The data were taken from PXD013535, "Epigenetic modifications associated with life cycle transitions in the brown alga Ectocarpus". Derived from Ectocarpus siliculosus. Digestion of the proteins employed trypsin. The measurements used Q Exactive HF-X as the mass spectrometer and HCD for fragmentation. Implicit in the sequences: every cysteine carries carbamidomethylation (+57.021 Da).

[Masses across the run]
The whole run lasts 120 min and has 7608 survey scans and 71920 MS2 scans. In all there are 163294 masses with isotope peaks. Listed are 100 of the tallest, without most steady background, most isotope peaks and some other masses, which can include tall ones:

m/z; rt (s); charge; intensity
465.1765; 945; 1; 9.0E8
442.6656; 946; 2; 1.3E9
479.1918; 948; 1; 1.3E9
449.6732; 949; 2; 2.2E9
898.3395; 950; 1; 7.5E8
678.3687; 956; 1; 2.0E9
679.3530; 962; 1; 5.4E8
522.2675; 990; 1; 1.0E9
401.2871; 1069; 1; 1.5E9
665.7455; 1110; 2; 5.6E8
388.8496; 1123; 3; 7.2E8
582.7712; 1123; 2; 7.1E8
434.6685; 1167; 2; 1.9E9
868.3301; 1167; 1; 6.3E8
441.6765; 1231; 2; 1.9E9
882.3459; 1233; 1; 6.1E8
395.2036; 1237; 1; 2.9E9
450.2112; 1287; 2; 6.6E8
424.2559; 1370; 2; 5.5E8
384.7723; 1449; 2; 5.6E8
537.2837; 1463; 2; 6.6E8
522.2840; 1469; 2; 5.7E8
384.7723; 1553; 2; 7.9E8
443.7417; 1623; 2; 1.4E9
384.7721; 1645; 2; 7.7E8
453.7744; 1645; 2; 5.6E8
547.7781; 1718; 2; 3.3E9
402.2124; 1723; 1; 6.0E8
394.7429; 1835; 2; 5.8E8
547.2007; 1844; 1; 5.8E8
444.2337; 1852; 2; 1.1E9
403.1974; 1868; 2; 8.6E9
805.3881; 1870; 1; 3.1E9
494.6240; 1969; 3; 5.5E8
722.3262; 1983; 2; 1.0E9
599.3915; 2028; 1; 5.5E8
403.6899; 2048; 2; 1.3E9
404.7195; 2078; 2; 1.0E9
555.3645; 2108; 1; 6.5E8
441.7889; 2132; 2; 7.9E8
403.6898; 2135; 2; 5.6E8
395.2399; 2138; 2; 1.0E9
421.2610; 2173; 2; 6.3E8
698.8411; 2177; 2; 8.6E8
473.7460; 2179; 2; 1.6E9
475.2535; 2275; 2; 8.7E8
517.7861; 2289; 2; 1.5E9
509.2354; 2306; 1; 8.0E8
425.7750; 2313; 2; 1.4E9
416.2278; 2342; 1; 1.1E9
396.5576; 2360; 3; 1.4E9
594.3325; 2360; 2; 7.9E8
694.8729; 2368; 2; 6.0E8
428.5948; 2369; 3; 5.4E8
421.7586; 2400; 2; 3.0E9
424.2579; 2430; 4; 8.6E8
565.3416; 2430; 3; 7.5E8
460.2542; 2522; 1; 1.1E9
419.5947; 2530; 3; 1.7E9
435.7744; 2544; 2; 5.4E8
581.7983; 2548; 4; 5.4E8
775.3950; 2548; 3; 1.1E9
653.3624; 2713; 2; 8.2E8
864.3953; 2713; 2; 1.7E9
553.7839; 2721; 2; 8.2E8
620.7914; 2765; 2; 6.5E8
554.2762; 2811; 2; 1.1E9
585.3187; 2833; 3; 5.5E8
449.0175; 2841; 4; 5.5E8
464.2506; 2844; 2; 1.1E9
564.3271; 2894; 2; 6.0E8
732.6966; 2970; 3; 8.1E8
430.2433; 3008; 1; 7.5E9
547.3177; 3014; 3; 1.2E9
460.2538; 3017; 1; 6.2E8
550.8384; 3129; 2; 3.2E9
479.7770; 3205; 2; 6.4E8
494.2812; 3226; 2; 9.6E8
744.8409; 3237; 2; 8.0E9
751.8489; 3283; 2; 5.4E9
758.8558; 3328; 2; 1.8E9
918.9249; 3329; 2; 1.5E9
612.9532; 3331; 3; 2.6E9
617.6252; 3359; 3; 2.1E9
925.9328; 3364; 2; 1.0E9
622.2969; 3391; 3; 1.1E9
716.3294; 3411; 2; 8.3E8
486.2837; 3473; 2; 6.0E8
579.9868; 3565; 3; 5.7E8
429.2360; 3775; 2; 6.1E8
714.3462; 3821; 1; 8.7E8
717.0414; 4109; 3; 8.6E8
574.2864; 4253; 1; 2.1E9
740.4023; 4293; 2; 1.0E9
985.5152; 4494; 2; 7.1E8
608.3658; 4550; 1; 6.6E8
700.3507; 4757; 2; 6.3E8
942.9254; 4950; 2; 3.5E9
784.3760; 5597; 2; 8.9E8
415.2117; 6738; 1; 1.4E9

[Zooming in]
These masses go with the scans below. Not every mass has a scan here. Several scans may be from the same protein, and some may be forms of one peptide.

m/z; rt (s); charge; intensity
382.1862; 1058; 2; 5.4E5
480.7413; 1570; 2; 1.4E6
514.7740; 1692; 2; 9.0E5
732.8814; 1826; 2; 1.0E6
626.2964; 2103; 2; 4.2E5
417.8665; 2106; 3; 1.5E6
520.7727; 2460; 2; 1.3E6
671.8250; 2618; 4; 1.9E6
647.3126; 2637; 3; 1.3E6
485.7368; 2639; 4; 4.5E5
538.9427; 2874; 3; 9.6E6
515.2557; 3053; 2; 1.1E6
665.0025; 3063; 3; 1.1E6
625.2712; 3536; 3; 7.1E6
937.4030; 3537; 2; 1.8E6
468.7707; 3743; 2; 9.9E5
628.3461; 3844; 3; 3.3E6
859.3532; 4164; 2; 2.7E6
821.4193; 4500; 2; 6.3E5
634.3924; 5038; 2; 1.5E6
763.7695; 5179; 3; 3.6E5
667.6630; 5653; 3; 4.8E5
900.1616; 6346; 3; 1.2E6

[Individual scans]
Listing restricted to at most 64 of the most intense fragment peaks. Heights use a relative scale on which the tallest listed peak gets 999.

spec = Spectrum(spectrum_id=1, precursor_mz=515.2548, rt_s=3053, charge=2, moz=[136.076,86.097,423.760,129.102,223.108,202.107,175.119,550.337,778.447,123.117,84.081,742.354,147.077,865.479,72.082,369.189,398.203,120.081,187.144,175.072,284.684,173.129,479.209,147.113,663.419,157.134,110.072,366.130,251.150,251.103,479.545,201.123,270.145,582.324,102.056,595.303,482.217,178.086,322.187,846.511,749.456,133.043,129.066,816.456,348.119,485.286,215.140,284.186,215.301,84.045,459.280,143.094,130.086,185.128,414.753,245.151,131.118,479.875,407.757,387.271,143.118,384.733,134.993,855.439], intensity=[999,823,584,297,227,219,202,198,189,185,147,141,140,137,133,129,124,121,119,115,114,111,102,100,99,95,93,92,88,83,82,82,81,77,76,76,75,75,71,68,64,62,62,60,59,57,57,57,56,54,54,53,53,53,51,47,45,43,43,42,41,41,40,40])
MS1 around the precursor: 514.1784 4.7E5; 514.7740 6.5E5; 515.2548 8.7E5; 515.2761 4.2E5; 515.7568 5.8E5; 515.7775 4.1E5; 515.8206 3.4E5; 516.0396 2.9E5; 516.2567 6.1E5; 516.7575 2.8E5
Best hit: SSLCALHIE
Estimated probability: 99%
Explained peaks: 398.203 y3+ | 582.324 y5+ | 742.354 y6+ | 855.439 y7+ | 175.072 b2+ | 270.145 b3-H2O+ | 147.077 a2+ | 84.045 imm E-H2O | 86.097 imm L/I | 102.056 imm E | 110.072 imm H | 133.043 imm C(cam)
Likely also present: YSDIYIVR (2+), giving 175.119 y1+ | 251.103 b2+ | 366.130 b3+ | 387.271 y3+ | 550.337 y4+ | 663.419 y5+ | 778.447 y6+ | 865.479 y7+

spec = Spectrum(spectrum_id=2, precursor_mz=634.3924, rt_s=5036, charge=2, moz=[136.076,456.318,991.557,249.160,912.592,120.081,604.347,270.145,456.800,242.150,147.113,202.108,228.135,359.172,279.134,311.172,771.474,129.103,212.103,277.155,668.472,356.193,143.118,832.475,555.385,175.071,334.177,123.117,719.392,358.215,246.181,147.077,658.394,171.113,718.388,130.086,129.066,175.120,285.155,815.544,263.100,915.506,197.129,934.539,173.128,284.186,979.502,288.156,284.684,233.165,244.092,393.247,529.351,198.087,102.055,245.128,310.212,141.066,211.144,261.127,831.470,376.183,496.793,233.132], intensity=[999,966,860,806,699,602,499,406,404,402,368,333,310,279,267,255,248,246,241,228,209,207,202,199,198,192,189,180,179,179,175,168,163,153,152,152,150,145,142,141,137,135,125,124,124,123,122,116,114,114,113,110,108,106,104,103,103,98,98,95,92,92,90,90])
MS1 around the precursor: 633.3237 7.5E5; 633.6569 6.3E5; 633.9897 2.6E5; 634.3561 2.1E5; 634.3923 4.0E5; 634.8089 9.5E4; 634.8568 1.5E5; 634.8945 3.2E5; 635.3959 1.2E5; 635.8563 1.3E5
Best hit: AGLNPFLVPLVK
Estimated probability: 99%
Explained peaks: 147.113 y1+ | 246.181 y2+ | 456.318 y4+ | 555.385 y5+ | 668.472 y6+ | 815.544 y7+ | 912.592 y8+ | 456.800 y8++ | 129.066 b2+ | 242.150 b3+ | 356.193 b4+ | 129.103 y1-H2O+ | 130.086 y1-NH3+ | 285.155 int GLN | 310.212 int LVP | 358.215 int PFL | 359.172 int NPF | 120.081 imm F
Likely also present: SSIFDAGAGIM[Oxidation]LNPNFVK (3+), giving 175.071 b2+ | 288.156 b3+ | 393.247 y3+ | 604.347 y5+ | 718.388 y6+ | 831.470 y7+

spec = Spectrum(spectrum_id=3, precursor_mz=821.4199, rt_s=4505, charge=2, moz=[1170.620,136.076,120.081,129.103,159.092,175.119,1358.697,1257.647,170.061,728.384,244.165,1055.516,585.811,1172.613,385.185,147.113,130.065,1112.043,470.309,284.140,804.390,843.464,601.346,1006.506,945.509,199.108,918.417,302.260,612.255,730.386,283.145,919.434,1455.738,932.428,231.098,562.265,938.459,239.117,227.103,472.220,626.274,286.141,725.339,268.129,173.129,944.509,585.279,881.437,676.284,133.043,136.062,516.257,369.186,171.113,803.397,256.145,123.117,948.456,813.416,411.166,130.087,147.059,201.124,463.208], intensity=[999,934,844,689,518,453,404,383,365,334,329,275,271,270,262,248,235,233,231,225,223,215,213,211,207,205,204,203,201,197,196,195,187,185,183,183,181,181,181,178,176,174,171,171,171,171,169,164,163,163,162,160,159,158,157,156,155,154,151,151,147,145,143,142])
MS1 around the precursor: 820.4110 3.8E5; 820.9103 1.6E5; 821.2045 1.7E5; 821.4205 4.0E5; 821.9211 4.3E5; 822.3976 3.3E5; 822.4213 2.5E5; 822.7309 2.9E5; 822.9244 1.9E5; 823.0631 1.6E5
Best hit: WPTSPETLEMPVVR
Estimated probability: 99%
Explained peaks: 175.119 y1+ | 470.309 y4+ | 601.346 y5+ | 730.386 y6+ | 843.464 y7+ | 944.509 y8+ | 1170.620 y10+ | 585.811 y10++ | 1257.647 y11+ | 1358.697 y12+ | 1455.738 y13+ | 728.384 y13++ | 284.140 b2+ | 385.185 b3+ | 472.220 b4+ | 256.145 a2+ | 268.129 int PTS-H2O | 286.141 int PTS | 159.092 imm W

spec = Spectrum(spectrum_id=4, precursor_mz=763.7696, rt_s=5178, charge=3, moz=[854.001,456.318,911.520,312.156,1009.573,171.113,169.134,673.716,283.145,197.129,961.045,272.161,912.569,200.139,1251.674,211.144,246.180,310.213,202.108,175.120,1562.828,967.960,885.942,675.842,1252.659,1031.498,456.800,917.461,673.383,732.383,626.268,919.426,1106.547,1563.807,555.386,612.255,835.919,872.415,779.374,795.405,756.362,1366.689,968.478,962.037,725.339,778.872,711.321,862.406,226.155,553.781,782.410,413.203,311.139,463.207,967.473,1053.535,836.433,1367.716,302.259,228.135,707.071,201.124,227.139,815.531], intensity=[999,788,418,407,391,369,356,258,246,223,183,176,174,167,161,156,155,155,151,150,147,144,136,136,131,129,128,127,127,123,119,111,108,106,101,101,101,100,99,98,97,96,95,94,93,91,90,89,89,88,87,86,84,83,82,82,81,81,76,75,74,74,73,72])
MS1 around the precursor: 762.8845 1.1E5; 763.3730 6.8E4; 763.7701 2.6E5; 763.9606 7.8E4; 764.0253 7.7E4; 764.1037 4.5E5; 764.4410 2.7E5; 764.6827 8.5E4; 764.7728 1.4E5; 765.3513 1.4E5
Against scan 2, the neutral mass is about 1021.52 Da heavier. Shared peaks include scan 2's y2+, y4+, y5+, y7+ and y8++.
Best hit: GLTPVDPADRAGLNPFLVPLVK
Estimated probability: 90%
Explained peaks: 246.180 y2+ | 456.318 y4+ | 555.386 y5+ | 815.531 y7+ | 456.800 y8++ | 854.001 y16++ | 911.520 y17++ | 961.045 y18++ | 1009.573 y19++ | 673.383 y19+++ | 707.071 y20+++ | 171.113 b2+ | 272.161 b3+ | 310.213 int LVP | 312.156 int PVD | 413.203 int TPVD | 673.716 y19+++ isotope

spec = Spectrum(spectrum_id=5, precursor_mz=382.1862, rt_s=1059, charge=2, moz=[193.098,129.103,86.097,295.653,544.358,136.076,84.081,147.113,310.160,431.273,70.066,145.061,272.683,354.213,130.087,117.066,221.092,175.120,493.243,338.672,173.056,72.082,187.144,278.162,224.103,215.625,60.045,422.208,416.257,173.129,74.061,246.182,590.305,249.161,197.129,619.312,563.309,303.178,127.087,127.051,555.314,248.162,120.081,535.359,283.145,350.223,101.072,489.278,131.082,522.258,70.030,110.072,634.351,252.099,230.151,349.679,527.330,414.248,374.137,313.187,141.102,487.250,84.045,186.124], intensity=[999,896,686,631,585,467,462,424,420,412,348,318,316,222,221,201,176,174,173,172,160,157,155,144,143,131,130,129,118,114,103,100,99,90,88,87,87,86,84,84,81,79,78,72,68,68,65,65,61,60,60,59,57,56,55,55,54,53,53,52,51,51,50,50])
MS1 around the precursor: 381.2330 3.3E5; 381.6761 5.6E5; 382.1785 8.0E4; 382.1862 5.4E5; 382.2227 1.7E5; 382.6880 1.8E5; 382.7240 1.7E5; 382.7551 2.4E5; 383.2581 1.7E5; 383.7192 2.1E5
Best hit: SGPM[Oxidation]EVK
Estimated probability: 85%
Explained peaks: 147.113 y1+ | 246.182 y2+ | 522.258 y4+ | 619.312 y5+ | 310.160 y5++ | 338.672 y6++ | 145.061 b2+ | 129.103 y1-H2O+ | 130.087 y1-NH3+ | 555.314 y5-CH4SO+ | 278.162 y5-CH4SO++ | 127.051 b2-H2O+ | 224.103 b3-H2O+ | 60.045 a1+ | 117.066 a2+ | 374.137 int PM[Oxidation]E | 70.066 imm P | 72.082 imm V | 84.045 imm E-H2O | 84.081 imm K-NH3

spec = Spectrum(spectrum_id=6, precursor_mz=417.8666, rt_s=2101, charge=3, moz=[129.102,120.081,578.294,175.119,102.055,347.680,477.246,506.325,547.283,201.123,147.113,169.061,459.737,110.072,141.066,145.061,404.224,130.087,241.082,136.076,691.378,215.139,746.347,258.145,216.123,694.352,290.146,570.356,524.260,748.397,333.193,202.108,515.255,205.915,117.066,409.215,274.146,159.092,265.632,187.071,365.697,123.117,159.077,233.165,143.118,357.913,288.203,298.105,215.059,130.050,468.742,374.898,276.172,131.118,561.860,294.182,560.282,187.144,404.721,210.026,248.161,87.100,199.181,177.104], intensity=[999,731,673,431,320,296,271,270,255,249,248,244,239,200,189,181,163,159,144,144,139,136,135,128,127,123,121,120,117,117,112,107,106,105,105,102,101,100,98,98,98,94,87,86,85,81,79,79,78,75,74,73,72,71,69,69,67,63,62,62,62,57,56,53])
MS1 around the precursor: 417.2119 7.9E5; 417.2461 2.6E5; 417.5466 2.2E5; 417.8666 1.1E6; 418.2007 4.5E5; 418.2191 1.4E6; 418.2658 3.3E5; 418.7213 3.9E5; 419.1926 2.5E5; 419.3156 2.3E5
Best hit: EGEELFKEDR
Estimated probability: 99%
Explained peaks: 175.119 y1+ | 290.146 y2+ | 547.283 y4+ | 274.146 y4++ | 694.352 y5+ | 347.680 y5++ | 404.224 y6++ | 468.742 y7++ | 187.071 b2+ | 265.632 y4-NH3++ | 459.737 y7-H2O++ | 524.260 y8-H2O++ | 169.061 b2-H2O+ | 298.105 b3-H2O+ | 102.055 a1+ | 159.077 a2+ | 120.081 imm F

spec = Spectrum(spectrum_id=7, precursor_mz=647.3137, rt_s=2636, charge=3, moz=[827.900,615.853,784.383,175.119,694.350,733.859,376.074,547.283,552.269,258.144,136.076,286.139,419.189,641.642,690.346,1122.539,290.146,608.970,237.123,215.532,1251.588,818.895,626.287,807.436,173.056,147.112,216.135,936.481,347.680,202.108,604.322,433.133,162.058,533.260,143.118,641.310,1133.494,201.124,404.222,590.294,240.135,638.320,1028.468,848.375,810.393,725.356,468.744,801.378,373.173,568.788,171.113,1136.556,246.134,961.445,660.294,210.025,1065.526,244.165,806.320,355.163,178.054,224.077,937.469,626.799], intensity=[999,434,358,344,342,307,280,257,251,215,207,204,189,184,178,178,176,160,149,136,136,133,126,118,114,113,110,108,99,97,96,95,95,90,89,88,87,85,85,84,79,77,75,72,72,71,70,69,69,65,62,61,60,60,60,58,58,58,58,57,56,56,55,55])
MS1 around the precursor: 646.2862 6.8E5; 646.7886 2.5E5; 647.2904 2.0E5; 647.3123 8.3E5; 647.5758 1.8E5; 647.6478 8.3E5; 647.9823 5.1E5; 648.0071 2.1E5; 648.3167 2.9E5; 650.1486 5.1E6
Against scan 6, the neutral mass is about 688.34 Da heavier. Shared peaks include that scan's y1+, y2+, y4+, y5+, y5++, y6++ and y7++.
Best hit: DGISTSKEGEELFKEDR
Estimated probability: 99%
Explained peaks: 175.119 y1+ | 290.146 y2+ | 419.189 y3+ | 547.283 y4+ | 694.350 y5+ | 347.680 y5++ | 807.436 y6+ | 404.222 y6++ | 936.481 y7+ | 468.744 y7++ | 1065.526 y8+ | 533.260 y8++ | 1122.539 y9+ | 1251.588 y10+ | 690.346 y11++ | 733.859 y12++ | 784.383 y13++ | 827.900 y14++ | 552.269 y14+++ | 608.970 y16+++ | 173.056 b2+ | 286.139 b3+ | 373.173 b4+ | 1133.494 b11+ | 818.895 y14-H2O++ | 355.163 b4-H2O+ | 258.144 a3+ | 641.310 parent-H2O+++ | 641.642 parent-NH3+++ | 143.118 int GI-CO | 171.113 int GI | 201.124 int IS | 216.135 int SK

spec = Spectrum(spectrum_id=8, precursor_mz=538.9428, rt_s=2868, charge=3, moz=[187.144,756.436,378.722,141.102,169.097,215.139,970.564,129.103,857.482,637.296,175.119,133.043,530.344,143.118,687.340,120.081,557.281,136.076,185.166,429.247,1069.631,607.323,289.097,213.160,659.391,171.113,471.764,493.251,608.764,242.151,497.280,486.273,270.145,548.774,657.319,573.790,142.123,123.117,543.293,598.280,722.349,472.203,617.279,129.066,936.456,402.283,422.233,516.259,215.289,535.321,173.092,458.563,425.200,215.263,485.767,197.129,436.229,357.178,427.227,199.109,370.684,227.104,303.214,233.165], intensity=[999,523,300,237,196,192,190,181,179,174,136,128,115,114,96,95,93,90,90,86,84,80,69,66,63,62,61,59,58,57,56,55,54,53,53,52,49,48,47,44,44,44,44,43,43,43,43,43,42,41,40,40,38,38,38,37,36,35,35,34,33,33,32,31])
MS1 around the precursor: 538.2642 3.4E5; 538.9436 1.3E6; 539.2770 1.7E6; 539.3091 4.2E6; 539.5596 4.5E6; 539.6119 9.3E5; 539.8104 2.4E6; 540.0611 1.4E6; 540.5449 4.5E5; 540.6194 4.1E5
Best hit: QGGEICLTPAAPATTK
Estimated probability: 35%
Explained peaks: 756.436 y8+ | 378.722 y8++ | 857.482 y9+ | 429.247 y9++ | 970.564 y10+ | 129.103 y1-H2O+ | 516.259 int EICL | 133.043 imm C(cam)

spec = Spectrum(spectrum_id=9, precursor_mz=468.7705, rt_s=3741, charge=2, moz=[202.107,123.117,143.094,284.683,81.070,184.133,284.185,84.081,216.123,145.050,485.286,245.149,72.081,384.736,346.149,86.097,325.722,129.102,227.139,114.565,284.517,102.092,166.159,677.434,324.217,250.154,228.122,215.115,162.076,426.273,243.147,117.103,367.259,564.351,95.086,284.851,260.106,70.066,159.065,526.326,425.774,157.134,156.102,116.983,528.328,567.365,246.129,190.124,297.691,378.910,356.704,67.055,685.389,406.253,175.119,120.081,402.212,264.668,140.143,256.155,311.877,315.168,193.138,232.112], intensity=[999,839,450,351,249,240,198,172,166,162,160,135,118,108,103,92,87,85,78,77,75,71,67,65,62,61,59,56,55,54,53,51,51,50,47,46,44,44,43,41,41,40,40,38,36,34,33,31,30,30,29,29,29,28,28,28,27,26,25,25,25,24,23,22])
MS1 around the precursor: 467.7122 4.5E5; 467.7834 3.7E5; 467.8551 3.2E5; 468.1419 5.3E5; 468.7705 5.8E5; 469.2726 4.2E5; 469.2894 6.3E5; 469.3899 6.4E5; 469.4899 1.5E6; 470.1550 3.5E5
Best hit: VCLYLLR
Estimated probability: 90%
Explained peaks: 175.119 y1+ | 564.351 y4+ | 677.434 y5+ | 260.106 b2+ | 232.112 a2+ | 72.081 imm V | 86.097 imm L/I

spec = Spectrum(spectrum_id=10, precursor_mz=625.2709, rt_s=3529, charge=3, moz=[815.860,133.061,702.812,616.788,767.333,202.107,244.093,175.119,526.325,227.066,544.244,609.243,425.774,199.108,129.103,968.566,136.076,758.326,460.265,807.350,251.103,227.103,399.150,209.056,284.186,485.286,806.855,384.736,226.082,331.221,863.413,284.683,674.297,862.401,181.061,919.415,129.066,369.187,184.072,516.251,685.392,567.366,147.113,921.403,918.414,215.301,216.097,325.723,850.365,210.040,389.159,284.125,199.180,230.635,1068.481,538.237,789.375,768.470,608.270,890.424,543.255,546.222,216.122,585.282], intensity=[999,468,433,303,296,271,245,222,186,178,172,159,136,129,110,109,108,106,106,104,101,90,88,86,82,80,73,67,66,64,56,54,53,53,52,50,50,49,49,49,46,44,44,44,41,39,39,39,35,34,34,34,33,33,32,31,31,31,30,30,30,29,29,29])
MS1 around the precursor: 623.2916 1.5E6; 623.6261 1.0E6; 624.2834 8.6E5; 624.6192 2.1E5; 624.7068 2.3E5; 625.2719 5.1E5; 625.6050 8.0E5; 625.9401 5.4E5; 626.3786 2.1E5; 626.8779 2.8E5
Best hit: DQPEGDFFAEYDERR
Estimated probability: 99%
Explained peaks: 175.119 y1+ | 331.221 y2+ | 460.265 y3+ | 230.635 y3++ | 543.255 y8++ | 616.788 y9++ | 674.297 y10++ | 702.812 y11++ | 767.333 y12++ | 815.860 y13++ | 544.244 y13+++ | 244.093 b2+ | 850.365 y6-NH3+ | 921.403 y7-NH3+ | 1068.481 y8-NH3+ | 608.270 y9-NH3++ | 758.326 y12-H2O++ | 806.855 y13-H2O++ | 807.350 y13-NH3++ | 226.082 b2-H2O+ | 227.066 b2-NH3+ | 216.097 a2+ | 199.108 int PE-CO | 227.103 int PE | 284.125 int PEG | 399.150 int PEGD | 546.222 int PEGDF | 136.076 imm Y

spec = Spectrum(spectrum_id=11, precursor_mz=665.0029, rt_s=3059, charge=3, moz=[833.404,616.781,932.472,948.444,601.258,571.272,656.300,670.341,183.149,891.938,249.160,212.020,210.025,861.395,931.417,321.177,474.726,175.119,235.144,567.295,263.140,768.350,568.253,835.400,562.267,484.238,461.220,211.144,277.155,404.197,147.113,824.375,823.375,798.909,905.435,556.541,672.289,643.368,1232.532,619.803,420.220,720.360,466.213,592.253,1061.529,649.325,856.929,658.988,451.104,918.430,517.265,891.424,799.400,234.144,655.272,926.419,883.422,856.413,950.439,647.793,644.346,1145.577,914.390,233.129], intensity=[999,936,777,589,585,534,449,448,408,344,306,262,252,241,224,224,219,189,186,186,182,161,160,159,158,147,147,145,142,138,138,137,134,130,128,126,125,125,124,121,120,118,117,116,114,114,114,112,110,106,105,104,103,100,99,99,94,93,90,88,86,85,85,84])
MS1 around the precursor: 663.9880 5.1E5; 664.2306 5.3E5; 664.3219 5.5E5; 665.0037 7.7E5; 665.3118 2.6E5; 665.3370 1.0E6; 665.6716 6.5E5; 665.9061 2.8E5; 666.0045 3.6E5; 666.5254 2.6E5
Best hit: LYDKEANNIVYVSYSSK
Estimated probability: 99%
Explained peaks: 147.113 y1+ | 234.144 y2+ | 321.177 y3+ | 484.238 y4+ | 571.272 y5+ | 670.341 y6+ | 833.404 y7+ | 932.472 y8+ | 277.155 b2+ | 649.325 b5+ | 720.360 b6+ | 948.444 b8+ | 474.726 b8++ | 1061.529 b9+ | 931.417 b8-NH3+ | 466.213 b8-NH3++ | 249.160 a2+

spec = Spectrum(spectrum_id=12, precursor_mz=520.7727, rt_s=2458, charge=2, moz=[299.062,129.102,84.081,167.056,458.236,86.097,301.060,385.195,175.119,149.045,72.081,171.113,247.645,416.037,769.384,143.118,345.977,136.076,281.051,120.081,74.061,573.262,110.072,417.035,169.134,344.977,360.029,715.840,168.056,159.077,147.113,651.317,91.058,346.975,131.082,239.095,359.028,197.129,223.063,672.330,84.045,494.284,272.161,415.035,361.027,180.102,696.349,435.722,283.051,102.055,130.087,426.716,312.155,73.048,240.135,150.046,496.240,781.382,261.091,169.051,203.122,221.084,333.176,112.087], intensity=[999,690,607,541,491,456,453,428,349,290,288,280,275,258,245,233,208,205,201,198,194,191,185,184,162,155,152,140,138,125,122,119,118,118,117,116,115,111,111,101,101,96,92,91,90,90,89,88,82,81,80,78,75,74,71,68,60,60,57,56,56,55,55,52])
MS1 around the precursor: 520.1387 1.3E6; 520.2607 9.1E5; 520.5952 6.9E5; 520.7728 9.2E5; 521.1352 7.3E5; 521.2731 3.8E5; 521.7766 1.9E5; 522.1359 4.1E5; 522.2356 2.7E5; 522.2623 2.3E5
Relative to scan 4, this peptide measures about 1248.76 Da lighter. Recurring here: scan 4's b2+ and b3+. Moved by the same mass, divided by the ion's charge: that scan's y19++ to 385.195 (y7++ here).
Best hit: GLTPVDPADR
Estimated probability: 99%
Explained peaks: 175.119 y1+ | 458.236 y4+ | 573.262 y5+ | 672.330 y6+ | 769.384 y7+ | 385.195 y7++ | 435.722 y8++ | 171.113 b2+ | 272.161 b3+ | 426.716 y8-H2O++ | 143.118 a2+ | 312.155 int PVD | 72.081 imm V | 74.061 imm T | 86.097 imm L/I | 112.087 imm R-NH3

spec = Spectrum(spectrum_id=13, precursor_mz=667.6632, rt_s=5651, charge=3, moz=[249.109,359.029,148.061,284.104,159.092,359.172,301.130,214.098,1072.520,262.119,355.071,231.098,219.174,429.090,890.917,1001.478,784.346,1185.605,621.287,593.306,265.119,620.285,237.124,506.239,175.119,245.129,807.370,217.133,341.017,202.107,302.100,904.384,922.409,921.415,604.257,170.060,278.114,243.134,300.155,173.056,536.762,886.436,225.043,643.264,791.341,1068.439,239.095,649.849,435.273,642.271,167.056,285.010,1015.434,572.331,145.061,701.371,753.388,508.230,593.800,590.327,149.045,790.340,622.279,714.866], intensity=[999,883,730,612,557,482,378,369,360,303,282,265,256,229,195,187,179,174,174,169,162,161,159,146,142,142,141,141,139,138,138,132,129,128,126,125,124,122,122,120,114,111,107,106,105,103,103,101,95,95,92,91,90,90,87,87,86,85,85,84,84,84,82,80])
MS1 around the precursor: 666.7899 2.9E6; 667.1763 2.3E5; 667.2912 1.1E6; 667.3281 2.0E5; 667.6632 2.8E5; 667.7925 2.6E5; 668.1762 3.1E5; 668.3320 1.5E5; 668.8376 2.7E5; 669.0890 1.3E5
Best hit: N[Deamidated]GETGLELLADNAEHFIR at M+1
Estimated probability: 90%
Explained peaks: 175.119 y1+ | 435.273 y3+ | 572.331 y4+ | 701.371 y5+ | 1001.478 y8+ | 1072.520 y9+ | 536.762 y9++ | 1185.605 y10+ | 593.306 y10++ | 649.849 y11++ | 173.056 b2+ | 302.100 b3+ | 145.061 a2+

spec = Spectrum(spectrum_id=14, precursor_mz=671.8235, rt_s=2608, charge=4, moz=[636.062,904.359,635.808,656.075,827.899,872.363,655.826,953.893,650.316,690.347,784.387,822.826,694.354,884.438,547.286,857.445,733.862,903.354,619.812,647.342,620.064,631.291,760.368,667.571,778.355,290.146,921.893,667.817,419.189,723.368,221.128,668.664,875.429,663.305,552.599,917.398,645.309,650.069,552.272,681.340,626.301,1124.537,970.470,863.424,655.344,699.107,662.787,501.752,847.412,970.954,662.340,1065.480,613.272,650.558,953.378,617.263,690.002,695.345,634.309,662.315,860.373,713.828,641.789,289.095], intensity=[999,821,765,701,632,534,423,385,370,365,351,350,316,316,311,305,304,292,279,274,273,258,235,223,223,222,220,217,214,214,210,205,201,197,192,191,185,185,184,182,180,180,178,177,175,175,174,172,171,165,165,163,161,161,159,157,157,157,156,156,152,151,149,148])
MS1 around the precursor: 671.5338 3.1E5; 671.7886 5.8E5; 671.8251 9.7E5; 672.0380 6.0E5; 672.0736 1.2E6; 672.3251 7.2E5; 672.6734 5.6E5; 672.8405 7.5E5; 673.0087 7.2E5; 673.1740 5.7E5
Against scan 7, the neutral mass is about 744.35 Da heavier. Recurring here: scan 7's y3+, y4+, y5+, y11++, y12++, y13++, y14++ and y14+++. Moved by the same mass: that scan's b2+ to 917.398 (b9+ here).
Best hit: SGPM[Oxidation]EVKDGISTSKEGEELFKEDR
Estimated probability: 99%
Explained peaks: 290.146 y2+ | 419.189 y3+ | 547.286 y4+ | 694.354 y5+ | 626.301 y10++ | 690.347 y11++ | 733.862 y12++ | 784.387 y13++ | 827.899 y14++ | 552.272 y14+++ | 884.438 y15++ | 970.470 y17++ | 690.002 y18+++ | 847.412 y22+++ | 635.808 y22++++ | 650.069 y23++++ | 617.263 b6+ | 860.373 b8+ | 917.398 b9+ | 681.340 y11-H2O++ | 875.429 y15-H2O++ | 1124.537 b21-H2O++ | 655.826 parent-CH4SO++++ | 667.571 parent-NH3++++ | 636.062 y22++++ isotope | 650.316 y23++++ isotope | 656.075 parent-CH4SO++++ isotope | 667.817 parent-NH3++++ isotope

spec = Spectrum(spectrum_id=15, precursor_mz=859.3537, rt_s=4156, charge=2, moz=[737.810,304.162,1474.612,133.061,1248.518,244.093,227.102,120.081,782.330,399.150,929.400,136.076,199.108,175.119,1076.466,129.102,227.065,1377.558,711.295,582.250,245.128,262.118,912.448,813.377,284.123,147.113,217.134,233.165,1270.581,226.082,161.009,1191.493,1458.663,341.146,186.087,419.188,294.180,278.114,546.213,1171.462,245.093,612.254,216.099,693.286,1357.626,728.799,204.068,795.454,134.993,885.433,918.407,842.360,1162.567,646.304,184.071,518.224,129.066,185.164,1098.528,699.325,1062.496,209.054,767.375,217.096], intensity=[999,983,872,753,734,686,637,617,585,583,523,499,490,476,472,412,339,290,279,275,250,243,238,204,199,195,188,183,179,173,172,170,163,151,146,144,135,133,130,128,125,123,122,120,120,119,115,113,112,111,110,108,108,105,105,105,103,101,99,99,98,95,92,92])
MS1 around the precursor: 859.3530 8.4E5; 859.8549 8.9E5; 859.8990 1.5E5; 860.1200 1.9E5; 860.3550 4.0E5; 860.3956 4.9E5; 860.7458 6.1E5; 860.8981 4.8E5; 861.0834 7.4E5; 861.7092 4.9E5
Against scan 10, this peptide measures about 156.10 Da lighter. Shared peaks include that scan's b2+ and y1+. Moved by the same mass, divided by the ion's charge: that scan's y3+ to 304.162 (y2+ here), y13++ to 737.810 (y12++ here).
Best hit: DQPEGDFFAEYDER
Estimated probability: 99%
Explained peaks: 175.119 y1+ | 304.162 y2+ | 419.188 y3+ | 582.250 y4+ | 711.295 y5+ | 782.330 y6+ | 929.400 y7+ | 1076.466 y8+ | 1191.493 y9+ | 1248.518 y10+ | 1377.558 y11+ | 1474.612 y12+ | 737.810 y12++ | 244.093 b2+ | 341.146 b3+ | 693.286 y5-H2O+ | 728.799 y12-H2O++ | 226.082 b2-H2O+ | 227.065 b2-NH3+ | 216.099 a2+ | 199.108 int PE-CO | 227.102 int PE | 284.123 int PEG | 399.150 int PEGD | 120.081 imm F | 136.076 imm Y

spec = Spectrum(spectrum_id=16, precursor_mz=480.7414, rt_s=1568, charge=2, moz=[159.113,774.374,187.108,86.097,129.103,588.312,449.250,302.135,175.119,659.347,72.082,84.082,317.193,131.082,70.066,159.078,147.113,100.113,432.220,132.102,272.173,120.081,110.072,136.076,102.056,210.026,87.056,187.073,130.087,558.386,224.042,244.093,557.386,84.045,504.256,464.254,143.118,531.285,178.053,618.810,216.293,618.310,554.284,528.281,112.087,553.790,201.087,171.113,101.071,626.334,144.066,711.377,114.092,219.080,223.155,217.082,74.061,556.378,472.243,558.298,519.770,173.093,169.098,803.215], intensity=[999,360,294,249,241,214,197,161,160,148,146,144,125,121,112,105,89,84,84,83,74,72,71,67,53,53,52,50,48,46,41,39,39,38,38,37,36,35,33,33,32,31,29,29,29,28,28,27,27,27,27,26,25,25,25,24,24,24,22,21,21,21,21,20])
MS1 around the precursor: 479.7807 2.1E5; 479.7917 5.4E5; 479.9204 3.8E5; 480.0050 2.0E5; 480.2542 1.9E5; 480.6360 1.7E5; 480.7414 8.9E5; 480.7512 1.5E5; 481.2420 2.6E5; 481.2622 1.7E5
Best hit: SVDAGVDAAR
Estimated probability: 99%
Explained peaks: 175.119 y1+ | 317.193 y3+ | 432.220 y4+ | 531.285 y5+ | 588.312 y6+ | 659.347 y7+ | 774.374 y8+ | 187.108 b2+ | 302.135 b3+ | 169.098 b2-H2O+ | 159.113 a2+ | 159.078 int DA-CO | 187.073 int DA | 244.093 int DAG | 72.082 imm V | 112.087 imm R-NH3

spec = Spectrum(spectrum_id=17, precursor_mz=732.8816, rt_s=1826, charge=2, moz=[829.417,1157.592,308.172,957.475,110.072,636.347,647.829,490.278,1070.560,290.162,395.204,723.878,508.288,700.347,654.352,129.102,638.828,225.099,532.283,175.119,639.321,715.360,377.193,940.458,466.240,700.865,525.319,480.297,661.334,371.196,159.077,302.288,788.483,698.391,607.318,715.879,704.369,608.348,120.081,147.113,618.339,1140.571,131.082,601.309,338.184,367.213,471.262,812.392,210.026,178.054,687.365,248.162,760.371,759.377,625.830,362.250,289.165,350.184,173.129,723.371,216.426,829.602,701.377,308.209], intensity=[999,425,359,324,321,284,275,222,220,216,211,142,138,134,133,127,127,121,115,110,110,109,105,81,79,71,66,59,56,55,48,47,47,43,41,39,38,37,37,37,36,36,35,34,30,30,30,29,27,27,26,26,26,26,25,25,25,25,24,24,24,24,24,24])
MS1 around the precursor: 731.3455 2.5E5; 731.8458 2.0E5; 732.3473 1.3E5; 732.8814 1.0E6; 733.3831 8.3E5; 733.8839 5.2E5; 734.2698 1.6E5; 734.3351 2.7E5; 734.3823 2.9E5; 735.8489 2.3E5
Best hit: no peptide assigned

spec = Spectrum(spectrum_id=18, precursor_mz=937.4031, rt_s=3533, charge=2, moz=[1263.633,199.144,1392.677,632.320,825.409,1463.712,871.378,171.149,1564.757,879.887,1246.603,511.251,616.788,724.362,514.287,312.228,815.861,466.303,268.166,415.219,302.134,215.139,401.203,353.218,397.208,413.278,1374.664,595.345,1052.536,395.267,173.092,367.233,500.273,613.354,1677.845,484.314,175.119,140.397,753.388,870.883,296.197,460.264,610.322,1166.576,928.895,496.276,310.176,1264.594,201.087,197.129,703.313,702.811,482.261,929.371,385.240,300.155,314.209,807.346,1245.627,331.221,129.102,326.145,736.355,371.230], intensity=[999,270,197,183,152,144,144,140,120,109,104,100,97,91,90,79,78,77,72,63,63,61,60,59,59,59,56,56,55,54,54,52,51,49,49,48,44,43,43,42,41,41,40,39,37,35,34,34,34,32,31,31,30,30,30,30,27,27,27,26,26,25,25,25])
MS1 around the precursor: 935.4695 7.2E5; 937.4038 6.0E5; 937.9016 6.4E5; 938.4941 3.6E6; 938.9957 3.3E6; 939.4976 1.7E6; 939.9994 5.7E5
The same neutral mass as scan 10, at another charge and at about the same time. Recurring here: that scan's y1+, y2+, y3+, y9++, y11++ and y13++.
Best hit: DQPEGDFFAEYDERR
Estimated probability: 90%
Explained peaks: 175.119 y1+ | 331.221 y2+ | 460.264 y3+ | 616.788 y9++ | 702.811 y11++ | 815.861 y13++ | 879.887 y14++ | 807.346 y13-NH3++ | 870.883 y14-H2O++ | 871.378 y14-NH3++ | 928.895 parent-NH3++ | 703.313 y11++ isotope

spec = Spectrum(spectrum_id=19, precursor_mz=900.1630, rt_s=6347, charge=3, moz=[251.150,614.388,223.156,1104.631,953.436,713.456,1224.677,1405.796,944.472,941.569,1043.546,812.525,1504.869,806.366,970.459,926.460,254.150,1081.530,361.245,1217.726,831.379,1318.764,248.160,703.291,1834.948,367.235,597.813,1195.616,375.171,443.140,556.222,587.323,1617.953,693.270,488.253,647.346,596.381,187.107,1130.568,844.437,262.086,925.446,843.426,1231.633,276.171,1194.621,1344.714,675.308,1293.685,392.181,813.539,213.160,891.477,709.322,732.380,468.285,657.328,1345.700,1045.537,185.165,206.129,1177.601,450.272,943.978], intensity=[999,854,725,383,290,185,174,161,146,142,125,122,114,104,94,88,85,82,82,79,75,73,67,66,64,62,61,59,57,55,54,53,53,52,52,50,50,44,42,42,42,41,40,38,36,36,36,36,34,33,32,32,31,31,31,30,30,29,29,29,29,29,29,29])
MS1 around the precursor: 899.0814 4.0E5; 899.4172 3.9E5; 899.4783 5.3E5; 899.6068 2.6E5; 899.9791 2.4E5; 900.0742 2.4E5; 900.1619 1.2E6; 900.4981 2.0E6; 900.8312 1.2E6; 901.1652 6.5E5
Best hit: unidentified

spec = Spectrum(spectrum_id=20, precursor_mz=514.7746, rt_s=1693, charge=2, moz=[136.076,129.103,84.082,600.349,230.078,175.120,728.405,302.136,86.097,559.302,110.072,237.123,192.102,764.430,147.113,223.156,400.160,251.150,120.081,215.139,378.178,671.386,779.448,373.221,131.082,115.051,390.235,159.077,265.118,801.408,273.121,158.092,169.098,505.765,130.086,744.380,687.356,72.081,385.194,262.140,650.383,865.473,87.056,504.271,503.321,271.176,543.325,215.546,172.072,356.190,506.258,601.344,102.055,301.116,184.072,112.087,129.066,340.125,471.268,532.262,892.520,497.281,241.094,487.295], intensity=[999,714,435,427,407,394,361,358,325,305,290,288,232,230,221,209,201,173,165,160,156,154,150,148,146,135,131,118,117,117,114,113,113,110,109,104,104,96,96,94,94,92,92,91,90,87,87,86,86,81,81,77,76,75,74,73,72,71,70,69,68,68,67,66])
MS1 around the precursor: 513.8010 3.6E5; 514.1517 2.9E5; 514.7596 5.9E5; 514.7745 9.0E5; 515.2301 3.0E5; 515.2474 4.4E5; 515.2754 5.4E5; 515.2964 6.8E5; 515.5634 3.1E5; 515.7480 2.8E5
Best hit: YTNFIKDK
Estimated probability: 99%
Explained peaks: 147.113 y1+ | 262.140 y2+ | 390.235 y3+ | 503.321 y4+ | 650.383 y5+ | 764.430 y6+ | 865.473 y7+ | 265.118 b2+ | 129.103 y1-H2O+ | 130.086 y1-NH3+ | 237.123 a2+ | 505.765 parent-H2O++ | 506.258 parent-NH3++ | 84.082 imm K-NH3 | 86.097 imm L/I | 87.056 imm N | 120.081 imm F | 136.076 imm Y
Likely also present: GGDAGAGGLPTR (2+), giving 115.051 b2+ | 175.120 y1+ | 230.078 b3+ | 301.116 b4+ | 373.221 y3+ | 543.325 y5+ | 600.349 y6+ | 671.386 y7+ | 728.405 y8+

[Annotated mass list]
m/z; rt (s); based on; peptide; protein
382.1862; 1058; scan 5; SGPM[Oxidation]EVK; Uncharacterized protein (D7FUW4)
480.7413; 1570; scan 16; SVDAGVDAAR; Uncharacterized protein (D8LGR6)
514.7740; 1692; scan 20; YTNFIKDK; Uncharacterized protein (D8LGR6)
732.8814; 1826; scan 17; unlabelled; -
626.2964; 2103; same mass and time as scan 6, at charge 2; EGEELFKEDR; Uncharacterized protein (D7FUW4)
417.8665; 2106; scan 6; EGEELFKEDR; Uncharacterized protein (D7FUW4)
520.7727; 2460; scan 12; GLTPVDPADR; Uncharacterized protein (D8LGR6)
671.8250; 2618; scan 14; SGPM[Oxidation]EVKDGISTSKEGEELFKEDR; Uncharacterized protein (D7FUW4)
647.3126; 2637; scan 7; DGISTSKEGEELFKEDR; Uncharacterized protein (D7FUW4)
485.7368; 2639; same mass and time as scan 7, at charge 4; DGISTSKEGEELFKEDR; Uncharacterized protein (D7FUW4)
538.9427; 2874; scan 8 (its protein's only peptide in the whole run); QGGEICLTPAAPATTK (only a guess); Uncharacterized protein (D7FND2), if the peptide is right (rests on one peptide)
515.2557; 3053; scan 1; SSLCALHIE; Uncharacterized protein (D7FUW4)
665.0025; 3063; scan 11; LYDKEANNIVYVSYSSK; Uncharacterized protein (D7FUW4)
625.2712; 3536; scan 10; DQPEGDFFAEYDERR; PSII 6.1 kDa protein (D7G2S2)
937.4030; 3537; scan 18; DQPEGDFFAEYDERR; PSII 6.1 kDa protein (D7G2S2)
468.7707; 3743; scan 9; VCLYLLR; RPN1 N-terminal domain-containing protein (D8LN95)
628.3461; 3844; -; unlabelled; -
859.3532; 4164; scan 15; DQPEGDFFAEYDER; PSII 6.1 kDa protein (D7G2S2)
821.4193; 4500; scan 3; WPTSPETLEMPVVR; Uncharacterized protein (D8LGR6)
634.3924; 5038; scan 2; AGLNPFLVPLVK; Uncharacterized protein (D8LGR6)
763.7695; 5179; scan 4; GLTPVDPADRAGLNPFLVPLVK; Uncharacterized protein (D8LGR6)
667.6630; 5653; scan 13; N[Deamidated]GETGLELLADNAEHFIR at M+1; Uncharacterized protein (D8LGR6)
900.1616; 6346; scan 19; unlabelled; -

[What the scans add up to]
- Scans 1, 5, 6, 7, 11 and 14: 6 peptides of Uncharacterized protein (Esi_0280_0017, D7FUW4). These scans cover residues 175-198, 209-225 and 239-247 of its 247 residues.
- Scans 2, 3, 4, 12, 13, 16 and 20: 7 peptides of Uncharacterized protein (Esi_0176_0037, D8LGR6). These scans cover residues 57-74, 95-116 and 128-159 of its 376 residues.
- Scans 10, 15 and 18: 2 peptides of PSII 6.1 kDa protein (Esi_0048_0125, D7G2S2). These scans cover residues 101-115 of its 115 residues.